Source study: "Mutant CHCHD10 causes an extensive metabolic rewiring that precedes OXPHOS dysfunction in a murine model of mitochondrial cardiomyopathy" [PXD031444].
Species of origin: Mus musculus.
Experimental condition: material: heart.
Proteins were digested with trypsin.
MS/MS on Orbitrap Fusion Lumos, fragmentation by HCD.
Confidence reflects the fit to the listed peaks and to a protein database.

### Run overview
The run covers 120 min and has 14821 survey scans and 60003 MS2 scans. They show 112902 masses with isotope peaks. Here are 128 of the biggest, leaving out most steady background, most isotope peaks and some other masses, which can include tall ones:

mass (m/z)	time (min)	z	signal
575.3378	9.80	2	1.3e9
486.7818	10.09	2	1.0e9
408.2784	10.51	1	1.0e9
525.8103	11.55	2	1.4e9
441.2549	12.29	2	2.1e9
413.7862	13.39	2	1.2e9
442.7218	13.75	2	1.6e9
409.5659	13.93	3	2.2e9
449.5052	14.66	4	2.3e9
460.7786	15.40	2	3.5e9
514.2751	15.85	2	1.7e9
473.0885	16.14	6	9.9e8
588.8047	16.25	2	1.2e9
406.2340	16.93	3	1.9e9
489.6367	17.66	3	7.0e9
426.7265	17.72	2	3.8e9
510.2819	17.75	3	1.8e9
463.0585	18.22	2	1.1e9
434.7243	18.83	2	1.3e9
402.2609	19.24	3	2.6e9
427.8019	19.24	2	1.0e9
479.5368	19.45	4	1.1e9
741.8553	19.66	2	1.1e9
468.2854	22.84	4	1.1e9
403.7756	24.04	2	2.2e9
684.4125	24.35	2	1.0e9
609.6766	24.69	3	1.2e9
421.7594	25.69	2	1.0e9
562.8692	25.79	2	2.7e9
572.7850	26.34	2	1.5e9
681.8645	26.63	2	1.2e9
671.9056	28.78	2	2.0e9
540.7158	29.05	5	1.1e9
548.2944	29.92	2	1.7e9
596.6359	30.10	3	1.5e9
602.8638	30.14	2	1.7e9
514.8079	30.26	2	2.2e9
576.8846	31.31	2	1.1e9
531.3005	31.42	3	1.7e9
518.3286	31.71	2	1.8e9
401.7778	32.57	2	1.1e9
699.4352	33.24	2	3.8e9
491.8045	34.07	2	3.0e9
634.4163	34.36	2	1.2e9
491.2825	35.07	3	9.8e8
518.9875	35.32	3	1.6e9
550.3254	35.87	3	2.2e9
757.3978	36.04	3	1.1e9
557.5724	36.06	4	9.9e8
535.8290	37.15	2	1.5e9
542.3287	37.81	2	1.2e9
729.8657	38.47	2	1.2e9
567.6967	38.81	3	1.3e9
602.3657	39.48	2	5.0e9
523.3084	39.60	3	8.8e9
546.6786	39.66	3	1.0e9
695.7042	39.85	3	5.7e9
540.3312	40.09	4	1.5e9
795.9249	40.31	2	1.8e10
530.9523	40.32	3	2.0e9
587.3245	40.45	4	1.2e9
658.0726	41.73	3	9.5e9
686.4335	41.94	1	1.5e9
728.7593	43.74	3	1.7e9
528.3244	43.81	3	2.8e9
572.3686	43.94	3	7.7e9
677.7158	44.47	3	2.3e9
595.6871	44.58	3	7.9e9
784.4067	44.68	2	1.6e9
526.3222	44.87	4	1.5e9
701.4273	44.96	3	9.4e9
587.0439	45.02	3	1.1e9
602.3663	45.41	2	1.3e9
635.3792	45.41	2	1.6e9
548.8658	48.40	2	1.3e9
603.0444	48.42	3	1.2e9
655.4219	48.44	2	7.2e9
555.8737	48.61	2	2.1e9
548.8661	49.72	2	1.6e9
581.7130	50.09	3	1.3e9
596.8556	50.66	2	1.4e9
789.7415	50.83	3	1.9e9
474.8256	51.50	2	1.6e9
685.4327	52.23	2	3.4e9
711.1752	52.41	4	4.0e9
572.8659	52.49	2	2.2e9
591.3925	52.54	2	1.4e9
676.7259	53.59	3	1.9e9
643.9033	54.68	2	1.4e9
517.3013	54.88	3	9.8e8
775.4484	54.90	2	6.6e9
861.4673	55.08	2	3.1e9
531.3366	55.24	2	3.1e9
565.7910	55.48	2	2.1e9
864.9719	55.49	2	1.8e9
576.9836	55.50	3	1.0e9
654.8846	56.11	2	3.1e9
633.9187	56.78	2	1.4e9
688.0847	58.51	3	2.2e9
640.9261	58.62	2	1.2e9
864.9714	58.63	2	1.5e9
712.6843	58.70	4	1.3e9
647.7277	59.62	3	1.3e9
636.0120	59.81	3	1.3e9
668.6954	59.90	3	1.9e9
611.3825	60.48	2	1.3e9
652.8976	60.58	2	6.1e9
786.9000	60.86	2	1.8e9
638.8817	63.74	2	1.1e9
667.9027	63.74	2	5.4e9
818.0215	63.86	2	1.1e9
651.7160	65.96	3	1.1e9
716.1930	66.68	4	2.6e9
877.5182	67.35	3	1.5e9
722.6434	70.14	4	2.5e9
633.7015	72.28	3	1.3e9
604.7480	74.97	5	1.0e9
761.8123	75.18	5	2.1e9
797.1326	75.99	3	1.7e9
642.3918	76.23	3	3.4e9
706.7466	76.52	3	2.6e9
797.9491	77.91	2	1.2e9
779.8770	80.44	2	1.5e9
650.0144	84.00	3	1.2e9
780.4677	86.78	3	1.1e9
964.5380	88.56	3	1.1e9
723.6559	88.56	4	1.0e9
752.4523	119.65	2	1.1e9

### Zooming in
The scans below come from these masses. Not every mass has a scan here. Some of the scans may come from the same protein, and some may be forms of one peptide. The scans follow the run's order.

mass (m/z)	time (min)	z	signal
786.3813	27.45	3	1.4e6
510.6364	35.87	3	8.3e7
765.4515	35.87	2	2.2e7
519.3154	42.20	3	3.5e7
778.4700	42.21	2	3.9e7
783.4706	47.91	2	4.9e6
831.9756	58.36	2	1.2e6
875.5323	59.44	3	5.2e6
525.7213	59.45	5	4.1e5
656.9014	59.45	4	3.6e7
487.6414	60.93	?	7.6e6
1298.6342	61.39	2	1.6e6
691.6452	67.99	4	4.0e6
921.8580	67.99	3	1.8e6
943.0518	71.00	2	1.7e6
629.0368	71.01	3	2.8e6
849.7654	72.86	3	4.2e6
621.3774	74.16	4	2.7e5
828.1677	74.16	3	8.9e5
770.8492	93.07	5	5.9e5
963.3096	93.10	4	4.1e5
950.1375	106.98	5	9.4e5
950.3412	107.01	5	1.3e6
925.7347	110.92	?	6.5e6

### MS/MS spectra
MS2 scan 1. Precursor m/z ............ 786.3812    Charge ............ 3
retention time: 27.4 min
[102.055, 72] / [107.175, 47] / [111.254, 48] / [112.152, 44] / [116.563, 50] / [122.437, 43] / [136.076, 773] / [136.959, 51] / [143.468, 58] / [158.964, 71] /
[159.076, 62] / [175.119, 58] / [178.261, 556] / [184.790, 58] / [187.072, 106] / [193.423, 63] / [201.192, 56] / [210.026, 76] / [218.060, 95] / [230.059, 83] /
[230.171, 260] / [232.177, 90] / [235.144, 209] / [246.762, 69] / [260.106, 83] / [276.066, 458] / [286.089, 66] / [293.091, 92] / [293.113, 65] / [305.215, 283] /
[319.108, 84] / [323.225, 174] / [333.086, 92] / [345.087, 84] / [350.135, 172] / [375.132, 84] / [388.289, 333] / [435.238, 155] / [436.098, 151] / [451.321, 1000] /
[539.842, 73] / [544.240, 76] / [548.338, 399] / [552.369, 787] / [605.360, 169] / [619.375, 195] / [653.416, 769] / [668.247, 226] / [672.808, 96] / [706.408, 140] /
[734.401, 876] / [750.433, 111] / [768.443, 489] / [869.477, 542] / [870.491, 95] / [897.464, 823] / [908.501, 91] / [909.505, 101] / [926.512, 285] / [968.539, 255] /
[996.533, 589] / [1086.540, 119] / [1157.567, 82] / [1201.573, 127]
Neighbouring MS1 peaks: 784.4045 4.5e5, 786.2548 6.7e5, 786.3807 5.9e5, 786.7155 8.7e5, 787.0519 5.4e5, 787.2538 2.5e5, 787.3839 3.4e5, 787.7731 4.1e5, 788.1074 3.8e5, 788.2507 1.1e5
Fragment annotation: 451.32 (y1), 552.37 (y2), 653.42 (y3), 768.44 (y4), 926.51 (y6), 1086.54 (y7), 1201.57 (y8), 548.34 (b2), 605.36 (b3), 734.40 (b4), 897.46 (b5), 996.53 (b6), 750.43 (y4-H2O), 908.50 (y6-H2O), 706.41 (a4), 968.54 (a6), 159.08 (internal GT), 187.07 (internal GE), 218.06 (internal C[+57.0215]G), 260.11 (internal VC[+57.0215]), 276.07 (internal C[+57.0215]D), 293.11 (internal EY), 319.11 (internal C[+57.0215]GT), 333.09 (internal DC[+57.0215]G), 350.14 (internal GEY), 375.13 (internal VC[+57.0215]D), 436.10 (internal C[+57.0215]DC[+57.0215]), 619.38 (internal K[+304.2071]GE), 102.06 (imm(E)), 136.08 (imm(Y)), 305.22 (whole tag), 909.51 (y6-H2O 13C)
Assignment: DK[+304.2071]GEYVC[+57.0215]DC[+57.0215]GTDTTK[+304.2071]
Conf.: confident, 99%
Other possibilities: none in contention

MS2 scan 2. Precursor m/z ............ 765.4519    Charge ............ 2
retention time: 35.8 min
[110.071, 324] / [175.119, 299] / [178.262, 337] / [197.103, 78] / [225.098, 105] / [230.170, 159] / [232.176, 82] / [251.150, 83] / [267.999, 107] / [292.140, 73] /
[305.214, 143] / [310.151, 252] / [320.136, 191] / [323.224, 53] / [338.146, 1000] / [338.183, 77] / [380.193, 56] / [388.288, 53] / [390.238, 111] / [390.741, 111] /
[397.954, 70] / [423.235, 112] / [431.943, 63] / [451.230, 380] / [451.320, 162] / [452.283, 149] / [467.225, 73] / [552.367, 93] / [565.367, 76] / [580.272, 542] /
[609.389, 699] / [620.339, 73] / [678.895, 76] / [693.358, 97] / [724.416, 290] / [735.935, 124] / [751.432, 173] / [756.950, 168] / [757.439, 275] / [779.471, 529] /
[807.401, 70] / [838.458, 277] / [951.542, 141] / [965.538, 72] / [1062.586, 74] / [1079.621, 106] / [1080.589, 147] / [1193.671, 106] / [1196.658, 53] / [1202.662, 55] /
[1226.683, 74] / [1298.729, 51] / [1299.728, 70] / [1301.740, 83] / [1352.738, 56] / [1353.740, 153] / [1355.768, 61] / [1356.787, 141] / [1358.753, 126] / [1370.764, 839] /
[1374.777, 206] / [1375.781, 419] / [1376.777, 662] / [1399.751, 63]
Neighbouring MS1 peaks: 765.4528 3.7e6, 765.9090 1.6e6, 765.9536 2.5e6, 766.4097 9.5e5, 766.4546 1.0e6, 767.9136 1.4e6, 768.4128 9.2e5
Fragment annotation: 175.12 (y1), 779.47 (y4), 390.24 (y4^2+), 965.54 (y6), 452.28 (b1), 565.37 (b2), 751.43 (b4), 305.21 (whole tag), 390.74 (y4^2+ 13C)
Assignment: [+304.2071]-FIADGK[+304.2071]DR
Conf.: probable, 85%
Other possibilities: none in contention

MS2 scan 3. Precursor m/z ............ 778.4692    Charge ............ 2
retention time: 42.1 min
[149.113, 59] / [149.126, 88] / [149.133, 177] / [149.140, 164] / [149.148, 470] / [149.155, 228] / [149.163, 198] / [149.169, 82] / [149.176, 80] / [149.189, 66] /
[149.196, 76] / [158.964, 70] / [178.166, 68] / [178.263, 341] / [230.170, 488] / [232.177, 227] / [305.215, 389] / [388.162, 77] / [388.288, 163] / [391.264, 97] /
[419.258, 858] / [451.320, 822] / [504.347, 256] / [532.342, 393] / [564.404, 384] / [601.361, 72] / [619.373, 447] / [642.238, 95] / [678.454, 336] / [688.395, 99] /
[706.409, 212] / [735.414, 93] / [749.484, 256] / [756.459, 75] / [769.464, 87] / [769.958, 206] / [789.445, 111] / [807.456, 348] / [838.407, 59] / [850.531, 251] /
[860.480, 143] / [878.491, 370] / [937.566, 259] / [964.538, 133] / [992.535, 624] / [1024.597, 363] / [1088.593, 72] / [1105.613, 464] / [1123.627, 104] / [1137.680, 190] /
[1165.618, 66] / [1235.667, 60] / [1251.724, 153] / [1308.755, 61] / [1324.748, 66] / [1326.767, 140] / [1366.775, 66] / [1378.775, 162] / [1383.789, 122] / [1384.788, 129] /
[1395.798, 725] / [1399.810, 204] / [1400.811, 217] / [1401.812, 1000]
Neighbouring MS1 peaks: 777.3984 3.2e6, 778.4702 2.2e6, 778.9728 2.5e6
Fragment annotation: 451.32 (y1), 564.40 (y2), 678.45 (y3), 749.48 (y4), 850.53 (y5), 937.57 (y6), 1024.60 (y7), 1137.68 (y8), 419.26 (b1), 532.34 (b2), 619.37 (b3), 706.41 (b4), 807.46 (b5), 878.49 (b6), 992.54 (b7), 1105.61 (b8), 601.36 (b3-H2O), 688.40 (b4-H2O), 789.45 (b5-H2O), 860.48 (b6-H2O), 1088.59 (b8-NH3), 391.26 (a1), 504.35 (a2), 964.54 (a7), 769.46 (precursor-H2O^2+), 769.96 (precursor-NH3^2+), 305.22 (whole tag)
Assignment: [+304.2071]-NLSSTANLK[+304.2071]
Conf.: confident, 99%
Other possibilities: none in contention

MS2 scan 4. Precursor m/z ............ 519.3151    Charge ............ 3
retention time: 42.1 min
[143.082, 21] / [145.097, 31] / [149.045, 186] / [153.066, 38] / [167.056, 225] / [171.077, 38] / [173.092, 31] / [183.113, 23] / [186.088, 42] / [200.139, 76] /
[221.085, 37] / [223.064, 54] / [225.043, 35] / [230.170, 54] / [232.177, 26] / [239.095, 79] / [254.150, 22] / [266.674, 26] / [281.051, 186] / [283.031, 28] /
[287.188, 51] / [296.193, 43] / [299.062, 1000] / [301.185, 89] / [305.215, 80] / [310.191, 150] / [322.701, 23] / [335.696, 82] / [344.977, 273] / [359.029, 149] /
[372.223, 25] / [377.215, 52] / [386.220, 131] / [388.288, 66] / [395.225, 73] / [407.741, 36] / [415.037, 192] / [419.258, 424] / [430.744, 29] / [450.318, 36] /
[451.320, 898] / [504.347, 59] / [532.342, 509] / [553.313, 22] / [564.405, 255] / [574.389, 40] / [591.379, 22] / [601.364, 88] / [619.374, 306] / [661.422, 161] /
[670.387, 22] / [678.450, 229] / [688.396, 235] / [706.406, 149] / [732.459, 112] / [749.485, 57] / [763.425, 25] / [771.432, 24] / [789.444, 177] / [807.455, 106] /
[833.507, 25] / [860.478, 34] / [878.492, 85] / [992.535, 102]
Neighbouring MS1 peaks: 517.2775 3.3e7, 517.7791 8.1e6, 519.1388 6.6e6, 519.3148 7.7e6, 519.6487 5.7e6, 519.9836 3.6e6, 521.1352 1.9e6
Same neutral mass as scan 3, at another charge and at about the same time. Shared peaks include scan 3's b4, b5, b6, b7, y1, y2, y3 and y4.
Fragment annotation: 451.32 (y1), 564.41 (y2), 678.45 (y3), 749.49 (y4), 419.26 (b1), 532.34 (b2), 619.37 (b3), 706.41 (b4), 807.46 (b5), 878.49 (b6), 992.54 (b7), 661.42 (y3-NH3), 732.46 (y4-NH3), 833.51 (y5-NH3), 601.36 (b3-H2O), 688.40 (b4-H2O), 789.44 (b5-H2O), 860.48 (b6-H2O), 504.35 (a2), 591.38 (a3), 145.10 (internal TA-CO), 173.09 (internal TA), 186.09 (internal AN), 305.22 (whole tag)
Assignment: [+304.2071]-NLSSTANLK[+304.2071]
Conf.: confident, 99%
Other possibilities: none in contention

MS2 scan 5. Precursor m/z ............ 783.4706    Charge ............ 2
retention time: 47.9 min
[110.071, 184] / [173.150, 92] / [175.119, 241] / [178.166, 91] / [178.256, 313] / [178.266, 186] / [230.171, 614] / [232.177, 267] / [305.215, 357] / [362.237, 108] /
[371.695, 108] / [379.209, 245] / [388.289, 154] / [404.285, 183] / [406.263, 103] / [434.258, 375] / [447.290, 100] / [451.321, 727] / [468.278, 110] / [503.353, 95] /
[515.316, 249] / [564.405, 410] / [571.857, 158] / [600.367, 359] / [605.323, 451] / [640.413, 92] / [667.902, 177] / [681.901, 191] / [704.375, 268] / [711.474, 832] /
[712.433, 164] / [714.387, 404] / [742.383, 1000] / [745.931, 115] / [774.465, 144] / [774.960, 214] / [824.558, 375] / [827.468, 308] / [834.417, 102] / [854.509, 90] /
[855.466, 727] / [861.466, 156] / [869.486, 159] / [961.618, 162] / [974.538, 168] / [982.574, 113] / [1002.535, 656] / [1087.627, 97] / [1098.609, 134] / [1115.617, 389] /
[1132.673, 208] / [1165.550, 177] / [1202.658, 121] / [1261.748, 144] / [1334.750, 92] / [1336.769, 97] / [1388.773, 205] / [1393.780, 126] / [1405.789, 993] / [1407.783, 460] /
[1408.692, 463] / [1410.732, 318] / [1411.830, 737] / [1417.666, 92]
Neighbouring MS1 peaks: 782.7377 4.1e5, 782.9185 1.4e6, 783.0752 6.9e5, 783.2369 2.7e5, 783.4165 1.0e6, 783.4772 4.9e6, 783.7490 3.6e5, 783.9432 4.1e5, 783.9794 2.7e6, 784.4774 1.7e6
Fragment annotation: 451.32 (y1), 564.41 (y2), 711.47 (y3), 824.56 (y4), 961.62 (y5), 1132.67 (y7), 434.26 (b1), 605.32 (b3), 742.38 (b4), 371.70 (b4^2+), 855.47 (b5), 1002.54 (b6), 1115.62 (b7), 406.26 (a1), 714.39 (a4), 827.47 (a5), 974.54 (a6), 1087.63 (a7), 774.47 (precursor-H2O^2+), 774.96 (precursor-NH3^2+), 110.07 (imm(H)), 305.22 (whole tag)
Assignment: [+304.2071]-EGNHLFLK[+304.2071]
Conf.: confident, 99%
Other possibilities: none in contention

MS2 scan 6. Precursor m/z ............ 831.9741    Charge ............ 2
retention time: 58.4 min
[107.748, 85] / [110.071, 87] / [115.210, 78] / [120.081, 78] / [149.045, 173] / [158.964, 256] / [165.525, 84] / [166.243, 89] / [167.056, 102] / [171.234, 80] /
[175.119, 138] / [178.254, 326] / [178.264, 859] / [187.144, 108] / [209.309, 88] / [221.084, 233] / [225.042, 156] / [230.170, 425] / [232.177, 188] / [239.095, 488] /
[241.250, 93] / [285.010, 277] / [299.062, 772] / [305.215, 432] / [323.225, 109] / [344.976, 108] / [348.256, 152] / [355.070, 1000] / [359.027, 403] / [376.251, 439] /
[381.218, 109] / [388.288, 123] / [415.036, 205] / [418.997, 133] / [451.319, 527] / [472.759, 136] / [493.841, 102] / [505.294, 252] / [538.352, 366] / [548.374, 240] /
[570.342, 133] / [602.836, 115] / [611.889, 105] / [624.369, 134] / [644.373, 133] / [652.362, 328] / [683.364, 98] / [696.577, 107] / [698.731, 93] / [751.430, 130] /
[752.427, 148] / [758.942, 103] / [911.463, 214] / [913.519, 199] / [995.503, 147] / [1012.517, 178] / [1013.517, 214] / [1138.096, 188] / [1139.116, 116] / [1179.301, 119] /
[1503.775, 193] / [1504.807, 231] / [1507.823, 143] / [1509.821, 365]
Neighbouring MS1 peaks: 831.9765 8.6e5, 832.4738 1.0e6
Fragment annotation: 451.32 (y1), 538.35 (y2), 376.25 (b1), 505.29 (b2), 652.36 (b3), 751.43 (b4), 911.46 (b5), 1012.52 (b6), 348.26 (a1), 624.37 (a3), 120.08 (imm(F)), 305.22 (whole tag), 1013.52 (b6 13C)
Assignment: [+304.2071]-AEFVC[+57.0215]TISK[+304.2071]
Conf.: confident, 99%
Other possibilities: none in contention

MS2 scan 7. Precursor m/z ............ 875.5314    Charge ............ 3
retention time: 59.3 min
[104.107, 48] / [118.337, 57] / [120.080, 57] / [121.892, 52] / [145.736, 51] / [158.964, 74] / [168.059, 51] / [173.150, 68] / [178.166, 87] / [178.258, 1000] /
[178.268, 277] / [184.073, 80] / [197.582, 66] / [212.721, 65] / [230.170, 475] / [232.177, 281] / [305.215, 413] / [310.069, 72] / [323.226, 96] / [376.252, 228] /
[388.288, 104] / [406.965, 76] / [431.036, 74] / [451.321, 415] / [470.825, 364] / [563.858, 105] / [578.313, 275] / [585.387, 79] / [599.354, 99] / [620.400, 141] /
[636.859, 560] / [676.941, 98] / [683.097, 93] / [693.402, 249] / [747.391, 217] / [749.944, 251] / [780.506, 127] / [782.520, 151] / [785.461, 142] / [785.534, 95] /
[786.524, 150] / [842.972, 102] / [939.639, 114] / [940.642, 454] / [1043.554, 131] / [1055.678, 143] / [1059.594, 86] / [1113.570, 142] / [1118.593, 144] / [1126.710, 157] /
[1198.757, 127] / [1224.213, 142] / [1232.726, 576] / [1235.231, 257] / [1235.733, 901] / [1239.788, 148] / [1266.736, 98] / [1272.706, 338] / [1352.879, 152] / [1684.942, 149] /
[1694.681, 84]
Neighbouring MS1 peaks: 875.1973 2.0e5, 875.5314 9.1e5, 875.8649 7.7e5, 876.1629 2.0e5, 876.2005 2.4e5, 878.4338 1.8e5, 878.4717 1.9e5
Fragment annotation: 451.32 (y1), 940.64 (y3), 470.83 (y3^2+), 1055.68 (y4), 1126.71 (y5), 563.86 (y5^2+), 1239.79 (y6), 620.40 (y6^2+), 1352.88 (y7), 676.94 (y7^2+), 683.10 (y10^3+), 376.25 (b1), 578.31 (b3), 1272.71 (b6), 636.86 (b6^2+), 693.40 (b7^2+), 749.94 (b8^2+), 785.46 (b9^2+), 1684.94 (b10), 842.97 (b10^2+), 120.08 (imm(F)), 305.22 (whole tag)
Assignment: [+304.2071]-ASDK[+304.2071]FDIIADGK[+304.2071]K[+304.2071]
Conf.: confident, 99%
Other possibilities: none in contention

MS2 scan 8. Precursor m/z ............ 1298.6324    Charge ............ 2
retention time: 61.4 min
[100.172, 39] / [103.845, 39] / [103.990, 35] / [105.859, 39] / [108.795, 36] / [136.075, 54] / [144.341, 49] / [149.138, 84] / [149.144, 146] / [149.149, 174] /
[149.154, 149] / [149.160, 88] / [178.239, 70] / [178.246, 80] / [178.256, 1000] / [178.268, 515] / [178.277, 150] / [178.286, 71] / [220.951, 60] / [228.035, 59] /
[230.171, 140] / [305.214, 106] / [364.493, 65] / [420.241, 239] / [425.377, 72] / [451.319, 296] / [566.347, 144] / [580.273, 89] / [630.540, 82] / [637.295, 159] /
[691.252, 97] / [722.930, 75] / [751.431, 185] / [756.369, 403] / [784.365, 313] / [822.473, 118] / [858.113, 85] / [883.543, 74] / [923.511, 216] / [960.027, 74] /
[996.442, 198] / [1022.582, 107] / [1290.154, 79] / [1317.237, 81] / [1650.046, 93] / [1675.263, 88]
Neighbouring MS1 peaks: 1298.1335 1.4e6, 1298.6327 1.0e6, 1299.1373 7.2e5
Fragment annotation: 451.32 (y1), 566.35 (y2), 751.43 (y4), 822.47 (y5), 923.51 (y6), 1022.58 (y7), 420.24 (b1), 580.27 (b2), 637.30 (b3), 784.37 (b4), 996.44 (b6), 756.37 (a4), 136.08 (imm(Y)), 305.21 (whole tag)
Assignment: [+304.2071]-DC[+57.0215]GFPDEGEYVVTAGQDK[+304.2071] picked at isotope +1
Conf.: confident, 99%
Other possibilities: none in contention

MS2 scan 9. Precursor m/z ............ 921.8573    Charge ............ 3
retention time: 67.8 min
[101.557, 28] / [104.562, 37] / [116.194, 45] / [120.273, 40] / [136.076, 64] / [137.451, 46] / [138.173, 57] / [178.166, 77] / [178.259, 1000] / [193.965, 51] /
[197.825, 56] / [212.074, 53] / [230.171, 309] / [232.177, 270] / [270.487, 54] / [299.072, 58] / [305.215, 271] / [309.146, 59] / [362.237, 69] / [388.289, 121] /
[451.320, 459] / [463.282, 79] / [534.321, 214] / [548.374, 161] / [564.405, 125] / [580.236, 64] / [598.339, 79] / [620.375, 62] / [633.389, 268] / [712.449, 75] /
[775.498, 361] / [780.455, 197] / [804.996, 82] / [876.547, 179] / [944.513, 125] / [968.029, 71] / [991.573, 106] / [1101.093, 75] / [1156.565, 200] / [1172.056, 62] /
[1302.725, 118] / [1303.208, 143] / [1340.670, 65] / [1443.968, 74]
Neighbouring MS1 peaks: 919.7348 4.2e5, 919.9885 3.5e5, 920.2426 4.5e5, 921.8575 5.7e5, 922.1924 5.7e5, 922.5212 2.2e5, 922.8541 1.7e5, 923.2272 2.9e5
Fragment annotation: 451.32 (y1), 564.41 (y2), 775.50 (y4), 876.55 (y5), 991.57 (y6), 712.45 (y7^2+), 362.24 (b1), 463.28 (b2), 534.32 (b3), 633.39 (b4), 780.46 (b5), 1156.57 (b8), 1340.67 (b10), 944.51 (b12^2+), 305.22 (whole tag)
Assignment: [+304.2071]-GTAVFTC[+57.0215]DIAK[+304.2071]DTPNIK[+304.2071]
Conf.: confident, 99%
Other possibilities: none in contention

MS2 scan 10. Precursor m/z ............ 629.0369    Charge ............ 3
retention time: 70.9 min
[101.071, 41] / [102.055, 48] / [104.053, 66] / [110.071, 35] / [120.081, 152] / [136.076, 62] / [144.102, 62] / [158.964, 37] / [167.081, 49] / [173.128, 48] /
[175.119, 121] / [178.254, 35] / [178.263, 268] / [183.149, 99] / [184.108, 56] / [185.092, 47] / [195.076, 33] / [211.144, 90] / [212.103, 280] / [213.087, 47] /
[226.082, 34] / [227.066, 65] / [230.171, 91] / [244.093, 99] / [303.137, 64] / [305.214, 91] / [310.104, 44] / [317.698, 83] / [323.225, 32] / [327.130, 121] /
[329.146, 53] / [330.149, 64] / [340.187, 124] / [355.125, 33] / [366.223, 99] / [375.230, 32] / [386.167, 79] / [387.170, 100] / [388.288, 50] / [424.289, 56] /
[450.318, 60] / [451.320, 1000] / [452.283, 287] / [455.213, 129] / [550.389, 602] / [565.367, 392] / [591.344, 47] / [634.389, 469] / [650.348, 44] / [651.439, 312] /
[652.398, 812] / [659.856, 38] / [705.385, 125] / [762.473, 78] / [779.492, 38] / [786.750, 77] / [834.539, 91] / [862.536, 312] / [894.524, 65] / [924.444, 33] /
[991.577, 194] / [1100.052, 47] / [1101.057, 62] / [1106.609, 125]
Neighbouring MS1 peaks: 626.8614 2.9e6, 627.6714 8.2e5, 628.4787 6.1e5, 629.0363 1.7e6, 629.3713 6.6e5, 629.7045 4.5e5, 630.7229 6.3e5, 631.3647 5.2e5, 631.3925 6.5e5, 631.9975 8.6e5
Fragment annotation: 451.32 (y1), 550.39 (y2), 651.44 (y3), 779.49 (y4), 894.52 (y5), 452.28 (b1), 565.37 (b2), 652.40 (b3), 862.54 (b5), 991.58 (b6), 1106.61 (b7), 762.47 (y4-NH3), 634.39 (b3-H2O), 424.29 (a1), 834.54 (a5), 167.08 (internal SP-H2O), 183.15 (internal PL-CO), 185.09 (internal SP), 211.14 (internal PL), 244.09 (internal DQ), 340.19 (internal PLE), 455.21 (internal PLED), 101.07 (imm(Q)), 102.06 (imm(E)), 120.08 (imm(F)), 305.21 (whole tag)
Assignment: [+304.2071]-FISPLEDQTVK[+304.2071]
Conf.: confident, 99%
Other possibilities: none in contention

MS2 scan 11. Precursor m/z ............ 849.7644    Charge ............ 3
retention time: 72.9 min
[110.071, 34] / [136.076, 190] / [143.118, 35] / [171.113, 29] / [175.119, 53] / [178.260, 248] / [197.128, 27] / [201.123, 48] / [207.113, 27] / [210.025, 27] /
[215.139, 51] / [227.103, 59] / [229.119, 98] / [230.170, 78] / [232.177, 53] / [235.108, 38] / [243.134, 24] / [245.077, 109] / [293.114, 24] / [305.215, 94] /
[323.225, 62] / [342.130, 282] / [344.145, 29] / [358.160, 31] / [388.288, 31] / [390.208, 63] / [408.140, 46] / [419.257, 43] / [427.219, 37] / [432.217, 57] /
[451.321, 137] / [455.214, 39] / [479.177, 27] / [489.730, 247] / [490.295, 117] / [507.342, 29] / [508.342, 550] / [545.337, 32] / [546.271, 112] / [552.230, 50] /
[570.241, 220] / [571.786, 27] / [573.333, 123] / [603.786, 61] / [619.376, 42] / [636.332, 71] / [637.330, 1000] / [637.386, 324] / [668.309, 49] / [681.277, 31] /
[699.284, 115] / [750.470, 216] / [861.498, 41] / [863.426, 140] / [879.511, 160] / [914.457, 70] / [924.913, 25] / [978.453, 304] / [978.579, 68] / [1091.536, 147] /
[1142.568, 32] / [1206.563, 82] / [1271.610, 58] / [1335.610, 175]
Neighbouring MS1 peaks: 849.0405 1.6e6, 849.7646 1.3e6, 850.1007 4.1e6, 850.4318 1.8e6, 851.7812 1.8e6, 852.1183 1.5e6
Fragment annotation: 451.32 (y1), 508.34 (y2), 637.39 (y3), 750.47 (y4), 879.51 (y5), 978.58 (y6), 419.26 (b1), 490.30 (b2), 637.33 (b3), 863.43 (b5), 978.45 (b6), 1091.54 (b7), 1206.56 (b8), 1335.61 (b9), 619.38 (y3-H2O), 861.50 (y5-H2O), 573.33 (b3-CH4SO), 914.46 (b6-CH4SO), 1142.57 (b8-CH4SO), 1271.61 (b9-CH4SO), 143.12 (internal AV-CO), 171.11 (internal AV), 201.12 (internal DI-CO), 207.11 (internal YA-CO), 215.14 (internal EI-CO), 227.10 (internal PE), 229.12 (internal DI), 235.11 (internal YA), 243.13 (internal EI), 245.08 (internal ED), 293.11 (internal EY), 342.13 (internal PED), 344.15 (internal DID), 358.16 (internal EDI), 408.14 (internal DEY), 455.21 (internal PEDI), 479.18 (internal DEYA), 570.24 (internal PEDID), 699.28 (internal PEDIDE), 136.08 (imm(Y)), 305.22 (whole tag)
Assignment: [+304.2071]-NAM[+15.9949]PEDIDEYAVEIEGK[+304.2071]
Conf.: confident, 99%
Other possibilities: none in contention

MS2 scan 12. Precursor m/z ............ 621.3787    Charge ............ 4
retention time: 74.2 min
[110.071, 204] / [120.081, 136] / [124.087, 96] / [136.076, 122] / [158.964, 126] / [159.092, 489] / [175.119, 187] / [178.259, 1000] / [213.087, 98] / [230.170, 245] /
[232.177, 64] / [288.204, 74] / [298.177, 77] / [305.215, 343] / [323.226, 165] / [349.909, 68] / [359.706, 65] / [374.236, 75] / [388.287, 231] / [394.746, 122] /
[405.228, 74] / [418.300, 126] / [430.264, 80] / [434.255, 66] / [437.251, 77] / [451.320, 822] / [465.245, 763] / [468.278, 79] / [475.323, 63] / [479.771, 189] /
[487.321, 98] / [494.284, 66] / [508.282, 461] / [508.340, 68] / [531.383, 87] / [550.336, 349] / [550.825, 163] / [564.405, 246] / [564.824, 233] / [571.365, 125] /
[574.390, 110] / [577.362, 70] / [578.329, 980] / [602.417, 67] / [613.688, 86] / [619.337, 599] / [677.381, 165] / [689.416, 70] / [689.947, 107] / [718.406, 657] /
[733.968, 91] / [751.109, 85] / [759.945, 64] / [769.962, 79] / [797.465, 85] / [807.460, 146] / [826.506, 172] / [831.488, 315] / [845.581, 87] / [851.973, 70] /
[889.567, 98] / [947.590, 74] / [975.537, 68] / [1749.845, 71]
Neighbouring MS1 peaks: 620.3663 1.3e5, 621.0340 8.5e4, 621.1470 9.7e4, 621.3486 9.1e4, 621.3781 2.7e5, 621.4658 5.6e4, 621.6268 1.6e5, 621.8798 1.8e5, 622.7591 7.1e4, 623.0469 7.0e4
Fragment annotation: 451.32 (y1), 564.41 (y2), 889.57 (y5), 689.95 (y7^2+), 826.51 (y9^2+), 434.26 (b1), 619.34 (b3), 718.41 (b4), 831.49 (b5), 797.47 (b9^2+), 759.95 (b8-H2O^2+), 577.36 (internal SK[+304.2071]G), 159.09 (imm(W)), 305.22 (whole tag)
Assignment: [+304.2071]-EANVIWSK[+304.2071]GPDIIK[+304.2071]
Conf.: confident, 99%
Other possibilities: none in contention

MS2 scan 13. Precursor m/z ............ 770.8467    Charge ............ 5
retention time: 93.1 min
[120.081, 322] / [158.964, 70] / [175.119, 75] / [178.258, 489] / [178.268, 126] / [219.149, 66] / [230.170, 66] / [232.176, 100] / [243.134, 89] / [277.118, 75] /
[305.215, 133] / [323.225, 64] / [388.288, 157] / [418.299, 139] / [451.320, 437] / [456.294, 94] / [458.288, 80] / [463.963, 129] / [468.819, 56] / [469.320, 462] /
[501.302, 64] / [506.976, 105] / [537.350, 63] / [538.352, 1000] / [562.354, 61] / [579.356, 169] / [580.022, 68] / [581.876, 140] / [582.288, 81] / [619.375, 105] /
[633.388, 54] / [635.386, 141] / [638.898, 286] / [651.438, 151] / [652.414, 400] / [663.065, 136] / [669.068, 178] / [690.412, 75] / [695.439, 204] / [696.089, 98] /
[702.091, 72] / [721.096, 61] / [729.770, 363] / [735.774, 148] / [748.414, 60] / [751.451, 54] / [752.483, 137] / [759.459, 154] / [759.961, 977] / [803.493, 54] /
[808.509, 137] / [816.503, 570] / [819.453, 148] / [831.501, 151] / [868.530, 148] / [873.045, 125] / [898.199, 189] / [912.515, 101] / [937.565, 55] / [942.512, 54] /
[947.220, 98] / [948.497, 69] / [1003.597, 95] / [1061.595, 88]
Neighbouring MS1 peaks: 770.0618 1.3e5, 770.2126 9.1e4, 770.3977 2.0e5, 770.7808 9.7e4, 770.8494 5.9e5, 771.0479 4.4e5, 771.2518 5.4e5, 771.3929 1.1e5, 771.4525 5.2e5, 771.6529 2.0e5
Fragment annotation: 451.32 (y1), 538.35 (y2), 651.44 (y3), 752.48 (y4), 912.52 (y5), 418.30 (b1), 469.32 (b3^2+), 581.88 (b5^2+), 638.90 (b6^2+), 695.44 (b7^2+), 759.96 (b8^2+), 816.50 (b9^2+), 873.05 (b10^2+), 937.57 (b11^2+), 831.50 (b14^3+), 898.20 (b16^3+), 947.22 (b17^3+), 751.45 (b8-NH3^2+), 243.13 (internal LE), 277.12 (internal EF), 562.35 (internal EK[+304.2071]), 582.29 (internal PQNLE), 619.38 (internal GEK[+304.2071]), 633.39 (internal EK[+304.2071]A), 690.41 (internal GEK[+304.2071]A), 748.41 (internal EGEK[+304.2071]), 120.08 (imm(F)), 305.22 (whole tag)
Assignment: [+304.2071]-ISK[+304.2071]PQNLEILEGEK[+304.2071]AEFVC[+57.0215]TISK[+304.2071]
Conf.: confident, 99%
Other possibilities: none in contention

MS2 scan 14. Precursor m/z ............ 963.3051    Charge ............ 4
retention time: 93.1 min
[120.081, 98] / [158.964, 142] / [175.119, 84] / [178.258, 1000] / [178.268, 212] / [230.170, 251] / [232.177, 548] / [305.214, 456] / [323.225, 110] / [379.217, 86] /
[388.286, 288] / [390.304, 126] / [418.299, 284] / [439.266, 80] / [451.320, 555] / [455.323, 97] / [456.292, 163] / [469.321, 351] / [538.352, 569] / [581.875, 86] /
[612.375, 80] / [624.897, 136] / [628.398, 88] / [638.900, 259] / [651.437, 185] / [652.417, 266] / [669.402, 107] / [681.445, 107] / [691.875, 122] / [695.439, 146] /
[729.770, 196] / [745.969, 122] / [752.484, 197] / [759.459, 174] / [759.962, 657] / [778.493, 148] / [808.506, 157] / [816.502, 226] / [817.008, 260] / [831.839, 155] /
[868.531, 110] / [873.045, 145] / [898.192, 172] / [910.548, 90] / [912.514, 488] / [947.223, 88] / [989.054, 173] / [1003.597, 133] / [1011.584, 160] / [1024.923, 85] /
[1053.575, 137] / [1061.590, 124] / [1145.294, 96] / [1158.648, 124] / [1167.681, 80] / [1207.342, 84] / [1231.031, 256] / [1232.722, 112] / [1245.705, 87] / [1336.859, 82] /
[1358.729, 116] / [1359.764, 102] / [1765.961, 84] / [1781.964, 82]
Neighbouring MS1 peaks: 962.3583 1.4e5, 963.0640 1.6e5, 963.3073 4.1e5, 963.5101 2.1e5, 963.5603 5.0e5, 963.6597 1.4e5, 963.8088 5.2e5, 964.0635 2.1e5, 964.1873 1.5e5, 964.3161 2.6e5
The same neutral mass as scan 13, in a different charge state and at about the same time. Recurring here: scan 13's b10^2+, b16^3+, b17^3+, y1, y2, y3, y4 and y5.
Fragment annotation: 451.32 (y1), 538.35 (y2), 651.44 (y3), 752.48 (y4), 912.51 (y5), 1011.58 (y6), 1158.65 (y7), 1358.73 (y9), 989.05 (y12^2+), 1053.58 (y13^2+), 418.30 (b1), 469.32 (b3^2+), 581.88 (b5^2+), 638.90 (b6^2+), 695.44 (b7^2+), 759.96 (b8^2+), 816.50 (b9^2+), 873.05 (b10^2+), 898.19 (b16^3+), 947.22 (b17^3+), 390.30 (a1), 120.08 (imm(F)), 305.21 (whole tag), 817.01 (b9^2+ 13C)
Assignment: [+304.2071]-ISK[+304.2071]PQNLEILEGEK[+304.2071]AEFVC[+57.0215]TISK[+304.2071]
Conf.: probable, 90%
Other possibilities: none in contention

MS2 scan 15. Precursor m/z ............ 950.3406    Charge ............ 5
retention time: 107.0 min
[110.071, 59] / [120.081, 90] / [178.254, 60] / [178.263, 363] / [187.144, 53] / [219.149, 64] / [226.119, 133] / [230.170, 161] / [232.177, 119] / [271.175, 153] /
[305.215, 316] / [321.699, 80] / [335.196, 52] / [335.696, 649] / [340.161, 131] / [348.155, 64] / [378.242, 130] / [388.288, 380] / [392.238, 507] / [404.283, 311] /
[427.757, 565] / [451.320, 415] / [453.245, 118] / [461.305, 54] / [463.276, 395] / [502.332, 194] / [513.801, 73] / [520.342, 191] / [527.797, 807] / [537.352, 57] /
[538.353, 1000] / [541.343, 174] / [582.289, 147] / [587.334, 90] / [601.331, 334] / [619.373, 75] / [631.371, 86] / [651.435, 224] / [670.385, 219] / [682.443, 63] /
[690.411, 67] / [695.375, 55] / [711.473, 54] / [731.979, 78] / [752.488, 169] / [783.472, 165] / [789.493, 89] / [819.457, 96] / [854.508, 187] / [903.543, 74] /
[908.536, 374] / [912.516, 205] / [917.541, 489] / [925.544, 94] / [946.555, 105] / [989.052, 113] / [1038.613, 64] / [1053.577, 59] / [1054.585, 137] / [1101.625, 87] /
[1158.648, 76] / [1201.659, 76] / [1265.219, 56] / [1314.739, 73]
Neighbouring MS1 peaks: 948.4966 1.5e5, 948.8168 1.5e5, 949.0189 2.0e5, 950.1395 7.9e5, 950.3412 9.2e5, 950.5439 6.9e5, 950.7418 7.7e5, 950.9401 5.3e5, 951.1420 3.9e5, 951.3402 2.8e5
Fragment annotation: 451.32 (y1), 538.35 (y2), 651.44 (y3), 752.49 (y4), 912.52 (y5), 1158.65 (y7), 989.05 (y12^2+), 1053.58 (y13^2+), 404.28 (b1), 541.34 (b2), 271.18 (b2^2+), 670.39 (b3), 335.70 (b3^2+), 783.47 (b4), 392.24 (b4^2+), 854.51 (b5), 427.76 (b5^2+), 925.54 (b6), 463.28 (b6^2+), 1054.59 (b7), 527.80 (b7^2+), 1201.66 (b8), 601.33 (b8^2+), 1314.74 (b9), 917.54 (b11^2+), 520.34 (y2-H2O), 908.54 (b11-H2O^2+), 226.12 (internal PQ), 340.16 (internal PQN), 348.16 (internal AEF), 453.25 (internal PQNL), 582.29 (internal PQNLE), 619.37 (internal GEK[+304.2071]), 690.41 (internal GEK[+304.2071]A), 695.38 (internal PQNLEI), 110.07 (imm(H)), 120.08 (imm(F)), 305.22 (whole tag)
Assignment: [+304.2071]-VHELAAEFISK[+304.2071]PQNLEILEGEK[+304.2071]AEFVC[+57.0215]TISK[+304.2071] picked at isotope +1
Conf.: probable, 85%
Other possibilities: [+304.2071]-VHELAAEFISK[+304.2071]PQN[+0.9840]LEILEGEK[+304.2071]AEFVC[+57.0215]TISK[+304.2071] (unlikely, 10%)
A deamidated peptide is hard to tell from a heavier isotope of the unmodified one.

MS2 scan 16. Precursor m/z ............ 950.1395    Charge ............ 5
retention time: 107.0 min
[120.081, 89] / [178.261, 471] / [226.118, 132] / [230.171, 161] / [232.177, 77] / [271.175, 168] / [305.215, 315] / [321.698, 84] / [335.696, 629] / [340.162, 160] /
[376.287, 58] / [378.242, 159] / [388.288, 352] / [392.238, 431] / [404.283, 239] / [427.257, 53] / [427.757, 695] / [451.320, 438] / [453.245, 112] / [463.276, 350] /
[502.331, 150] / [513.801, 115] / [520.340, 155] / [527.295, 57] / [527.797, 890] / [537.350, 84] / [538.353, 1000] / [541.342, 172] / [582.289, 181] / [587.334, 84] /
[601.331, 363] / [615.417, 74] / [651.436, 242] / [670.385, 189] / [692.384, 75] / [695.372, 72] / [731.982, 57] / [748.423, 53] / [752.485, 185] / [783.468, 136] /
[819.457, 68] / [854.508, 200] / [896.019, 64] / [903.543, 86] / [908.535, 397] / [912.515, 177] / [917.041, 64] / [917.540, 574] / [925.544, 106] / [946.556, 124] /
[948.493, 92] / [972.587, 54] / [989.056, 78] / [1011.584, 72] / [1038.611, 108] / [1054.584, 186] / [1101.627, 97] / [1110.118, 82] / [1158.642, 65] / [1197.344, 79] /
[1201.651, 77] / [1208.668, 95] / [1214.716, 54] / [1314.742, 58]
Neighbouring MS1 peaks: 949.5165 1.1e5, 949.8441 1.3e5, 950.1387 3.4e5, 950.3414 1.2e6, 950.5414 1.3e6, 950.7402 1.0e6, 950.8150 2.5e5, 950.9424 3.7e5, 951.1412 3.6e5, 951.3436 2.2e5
Compared with scan 13, the neutral mass is about 896.46 Da heavier. Shared peaks include scan 13's y1, y2, y3, y4 and y5. Moved by the same mass, divided by the ion's charge: scan 13's b1 to 1314.74 (b9 here), b3^2+ to 917.54 (b11^2+ here).
Fragment annotation: 451.32 (y1), 538.35 (y2), 651.44 (y3), 752.49 (y4), 912.52 (y5), 1011.58 (y6), 1158.64 (y7), 896.02 (y10^2+), 989.06 (y12^2+), 1110.12 (y14^2+), 404.28 (b1), 541.34 (b2), 271.18 (b2^2+), 670.39 (b3), 335.70 (b3^2+), 783.47 (b4), 392.24 (b4^2+), 854.51 (b5), 427.76 (b5^2+), 925.54 (b6), 463.28 (b6^2+), 1054.58 (b7), 527.80 (b7^2+), 1201.65 (b8), 601.33 (b8^2+), 1314.74 (b9), 917.54 (b11^2+), 520.34 (y2-H2O), 692.38 (b10-H2O^2+), 908.54 (b11-H2O^2+), 376.29 (a1), 226.12 (internal PQ), 340.16 (internal PQN), 453.25 (internal PQNL), 582.29 (internal PQNLE), 695.37 (internal PQNLEI), 120.08 (imm(F)), 305.22 (whole tag)
Assignment: [+304.2071]-VHELAAEFISK[+304.2071]PQNLEILEGEK[+304.2071]AEFVC[+57.0215]TISK[+304.2071]
Conf.: confident, 99%
Other possibilities: none in contention

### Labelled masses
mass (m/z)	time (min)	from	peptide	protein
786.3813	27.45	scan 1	DK[+304.2071]GEYVC[+57.0215]DC[+57.0215]GTDTTK[+304.2071]	Ttn
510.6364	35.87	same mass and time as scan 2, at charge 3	[+304.2071]-FIADGK[+304.2071]DR	Ttn
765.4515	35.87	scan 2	[+304.2071]-FIADGK[+304.2071]DR	Ttn
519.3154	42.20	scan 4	[+304.2071]-NLSSTANLK[+304.2071]	Ttn
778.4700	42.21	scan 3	[+304.2071]-NLSSTANLK[+304.2071]	Ttn
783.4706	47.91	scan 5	[+304.2071]-EGNHLFLK[+304.2071]	Ttn
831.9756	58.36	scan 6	[+304.2071]-AEFVC[+57.0215]TISK[+304.2071]	Ttn
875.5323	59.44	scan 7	[+304.2071]-ASDK[+304.2071]FDIIADGK[+304.2071]K[+304.2071]	Ttn
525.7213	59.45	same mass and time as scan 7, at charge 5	[+304.2071]-ASDK[+304.2071]FDIIADGK[+304.2071]K[+304.2071]	Ttn
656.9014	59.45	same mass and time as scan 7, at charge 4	[+304.2071]-ASDK[+304.2071]FDIIADGK[+304.2071]K[+304.2071]	Ttn
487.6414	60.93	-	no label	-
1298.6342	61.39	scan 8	[+304.2071]-DC[+57.0215]GFPDEGEYVVTAGQDK[+304.2071] picked at isotope +1	Ttn
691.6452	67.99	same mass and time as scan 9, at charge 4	[+304.2071]-GTAVFTC[+57.0215]DIAK[+304.2071]DTPNIK[+304.2071]	Ttn
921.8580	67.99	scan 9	[+304.2071]-GTAVFTC[+57.0215]DIAK[+304.2071]DTPNIK[+304.2071]	Ttn
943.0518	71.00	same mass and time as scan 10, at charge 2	[+304.2071]-FISPLEDQTVK[+304.2071]	Ttn
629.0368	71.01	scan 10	[+304.2071]-FISPLEDQTVK[+304.2071]	Ttn
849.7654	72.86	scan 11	[+304.2071]-NAM[+15.9949]PEDIDEYAVEIEGK[+304.2071]	Ttn
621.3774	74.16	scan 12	[+304.2071]-EANVIWSK[+304.2071]GPDIIK[+304.2071]	Ttn
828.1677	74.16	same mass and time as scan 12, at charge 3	[+304.2071]-EANVIWSK[+304.2071]GPDIIK[+304.2071]	Ttn
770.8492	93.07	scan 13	[+304.2071]-ISK[+304.2071]PQNLEILEGEK[+304.2071]AEFVC[+57.0215]TISK[+304.2071]	Ttn
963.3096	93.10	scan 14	[+304.2071]-ISK[+304.2071]PQNLEILEGEK[+304.2071]AEFVC[+57.0215]TISK[+304.2071]	Ttn
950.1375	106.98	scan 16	[+304.2071]-VHELAAEFISK[+304.2071]PQNLEILEGEK[+304.2071]AEFVC[+57.0215]TISK[+304.2071]	Ttn
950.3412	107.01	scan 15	[+304.2071]-VHELAAEFISK[+304.2071]PQNLEILEGEK[+304.2071]AEFVC[+57.0215]TISK[+304.2071] picked at isotope +1	Ttn
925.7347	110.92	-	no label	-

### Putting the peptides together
- Scans 1, 2, 3, 4, 5, 6, 7, 8, 9, 10, 11, 12, 13, 14, 15 and 16: 13 peptides of Titin (Ttn, A2ASS6). These scans cover residues 12955-12962, 13110-13126, 13147-13154, 13157-13173, 13301-13327, 13365-13375, 13438-13446, 13516-13530, 14336-14366 and 14583-14600 of its 35213 residues.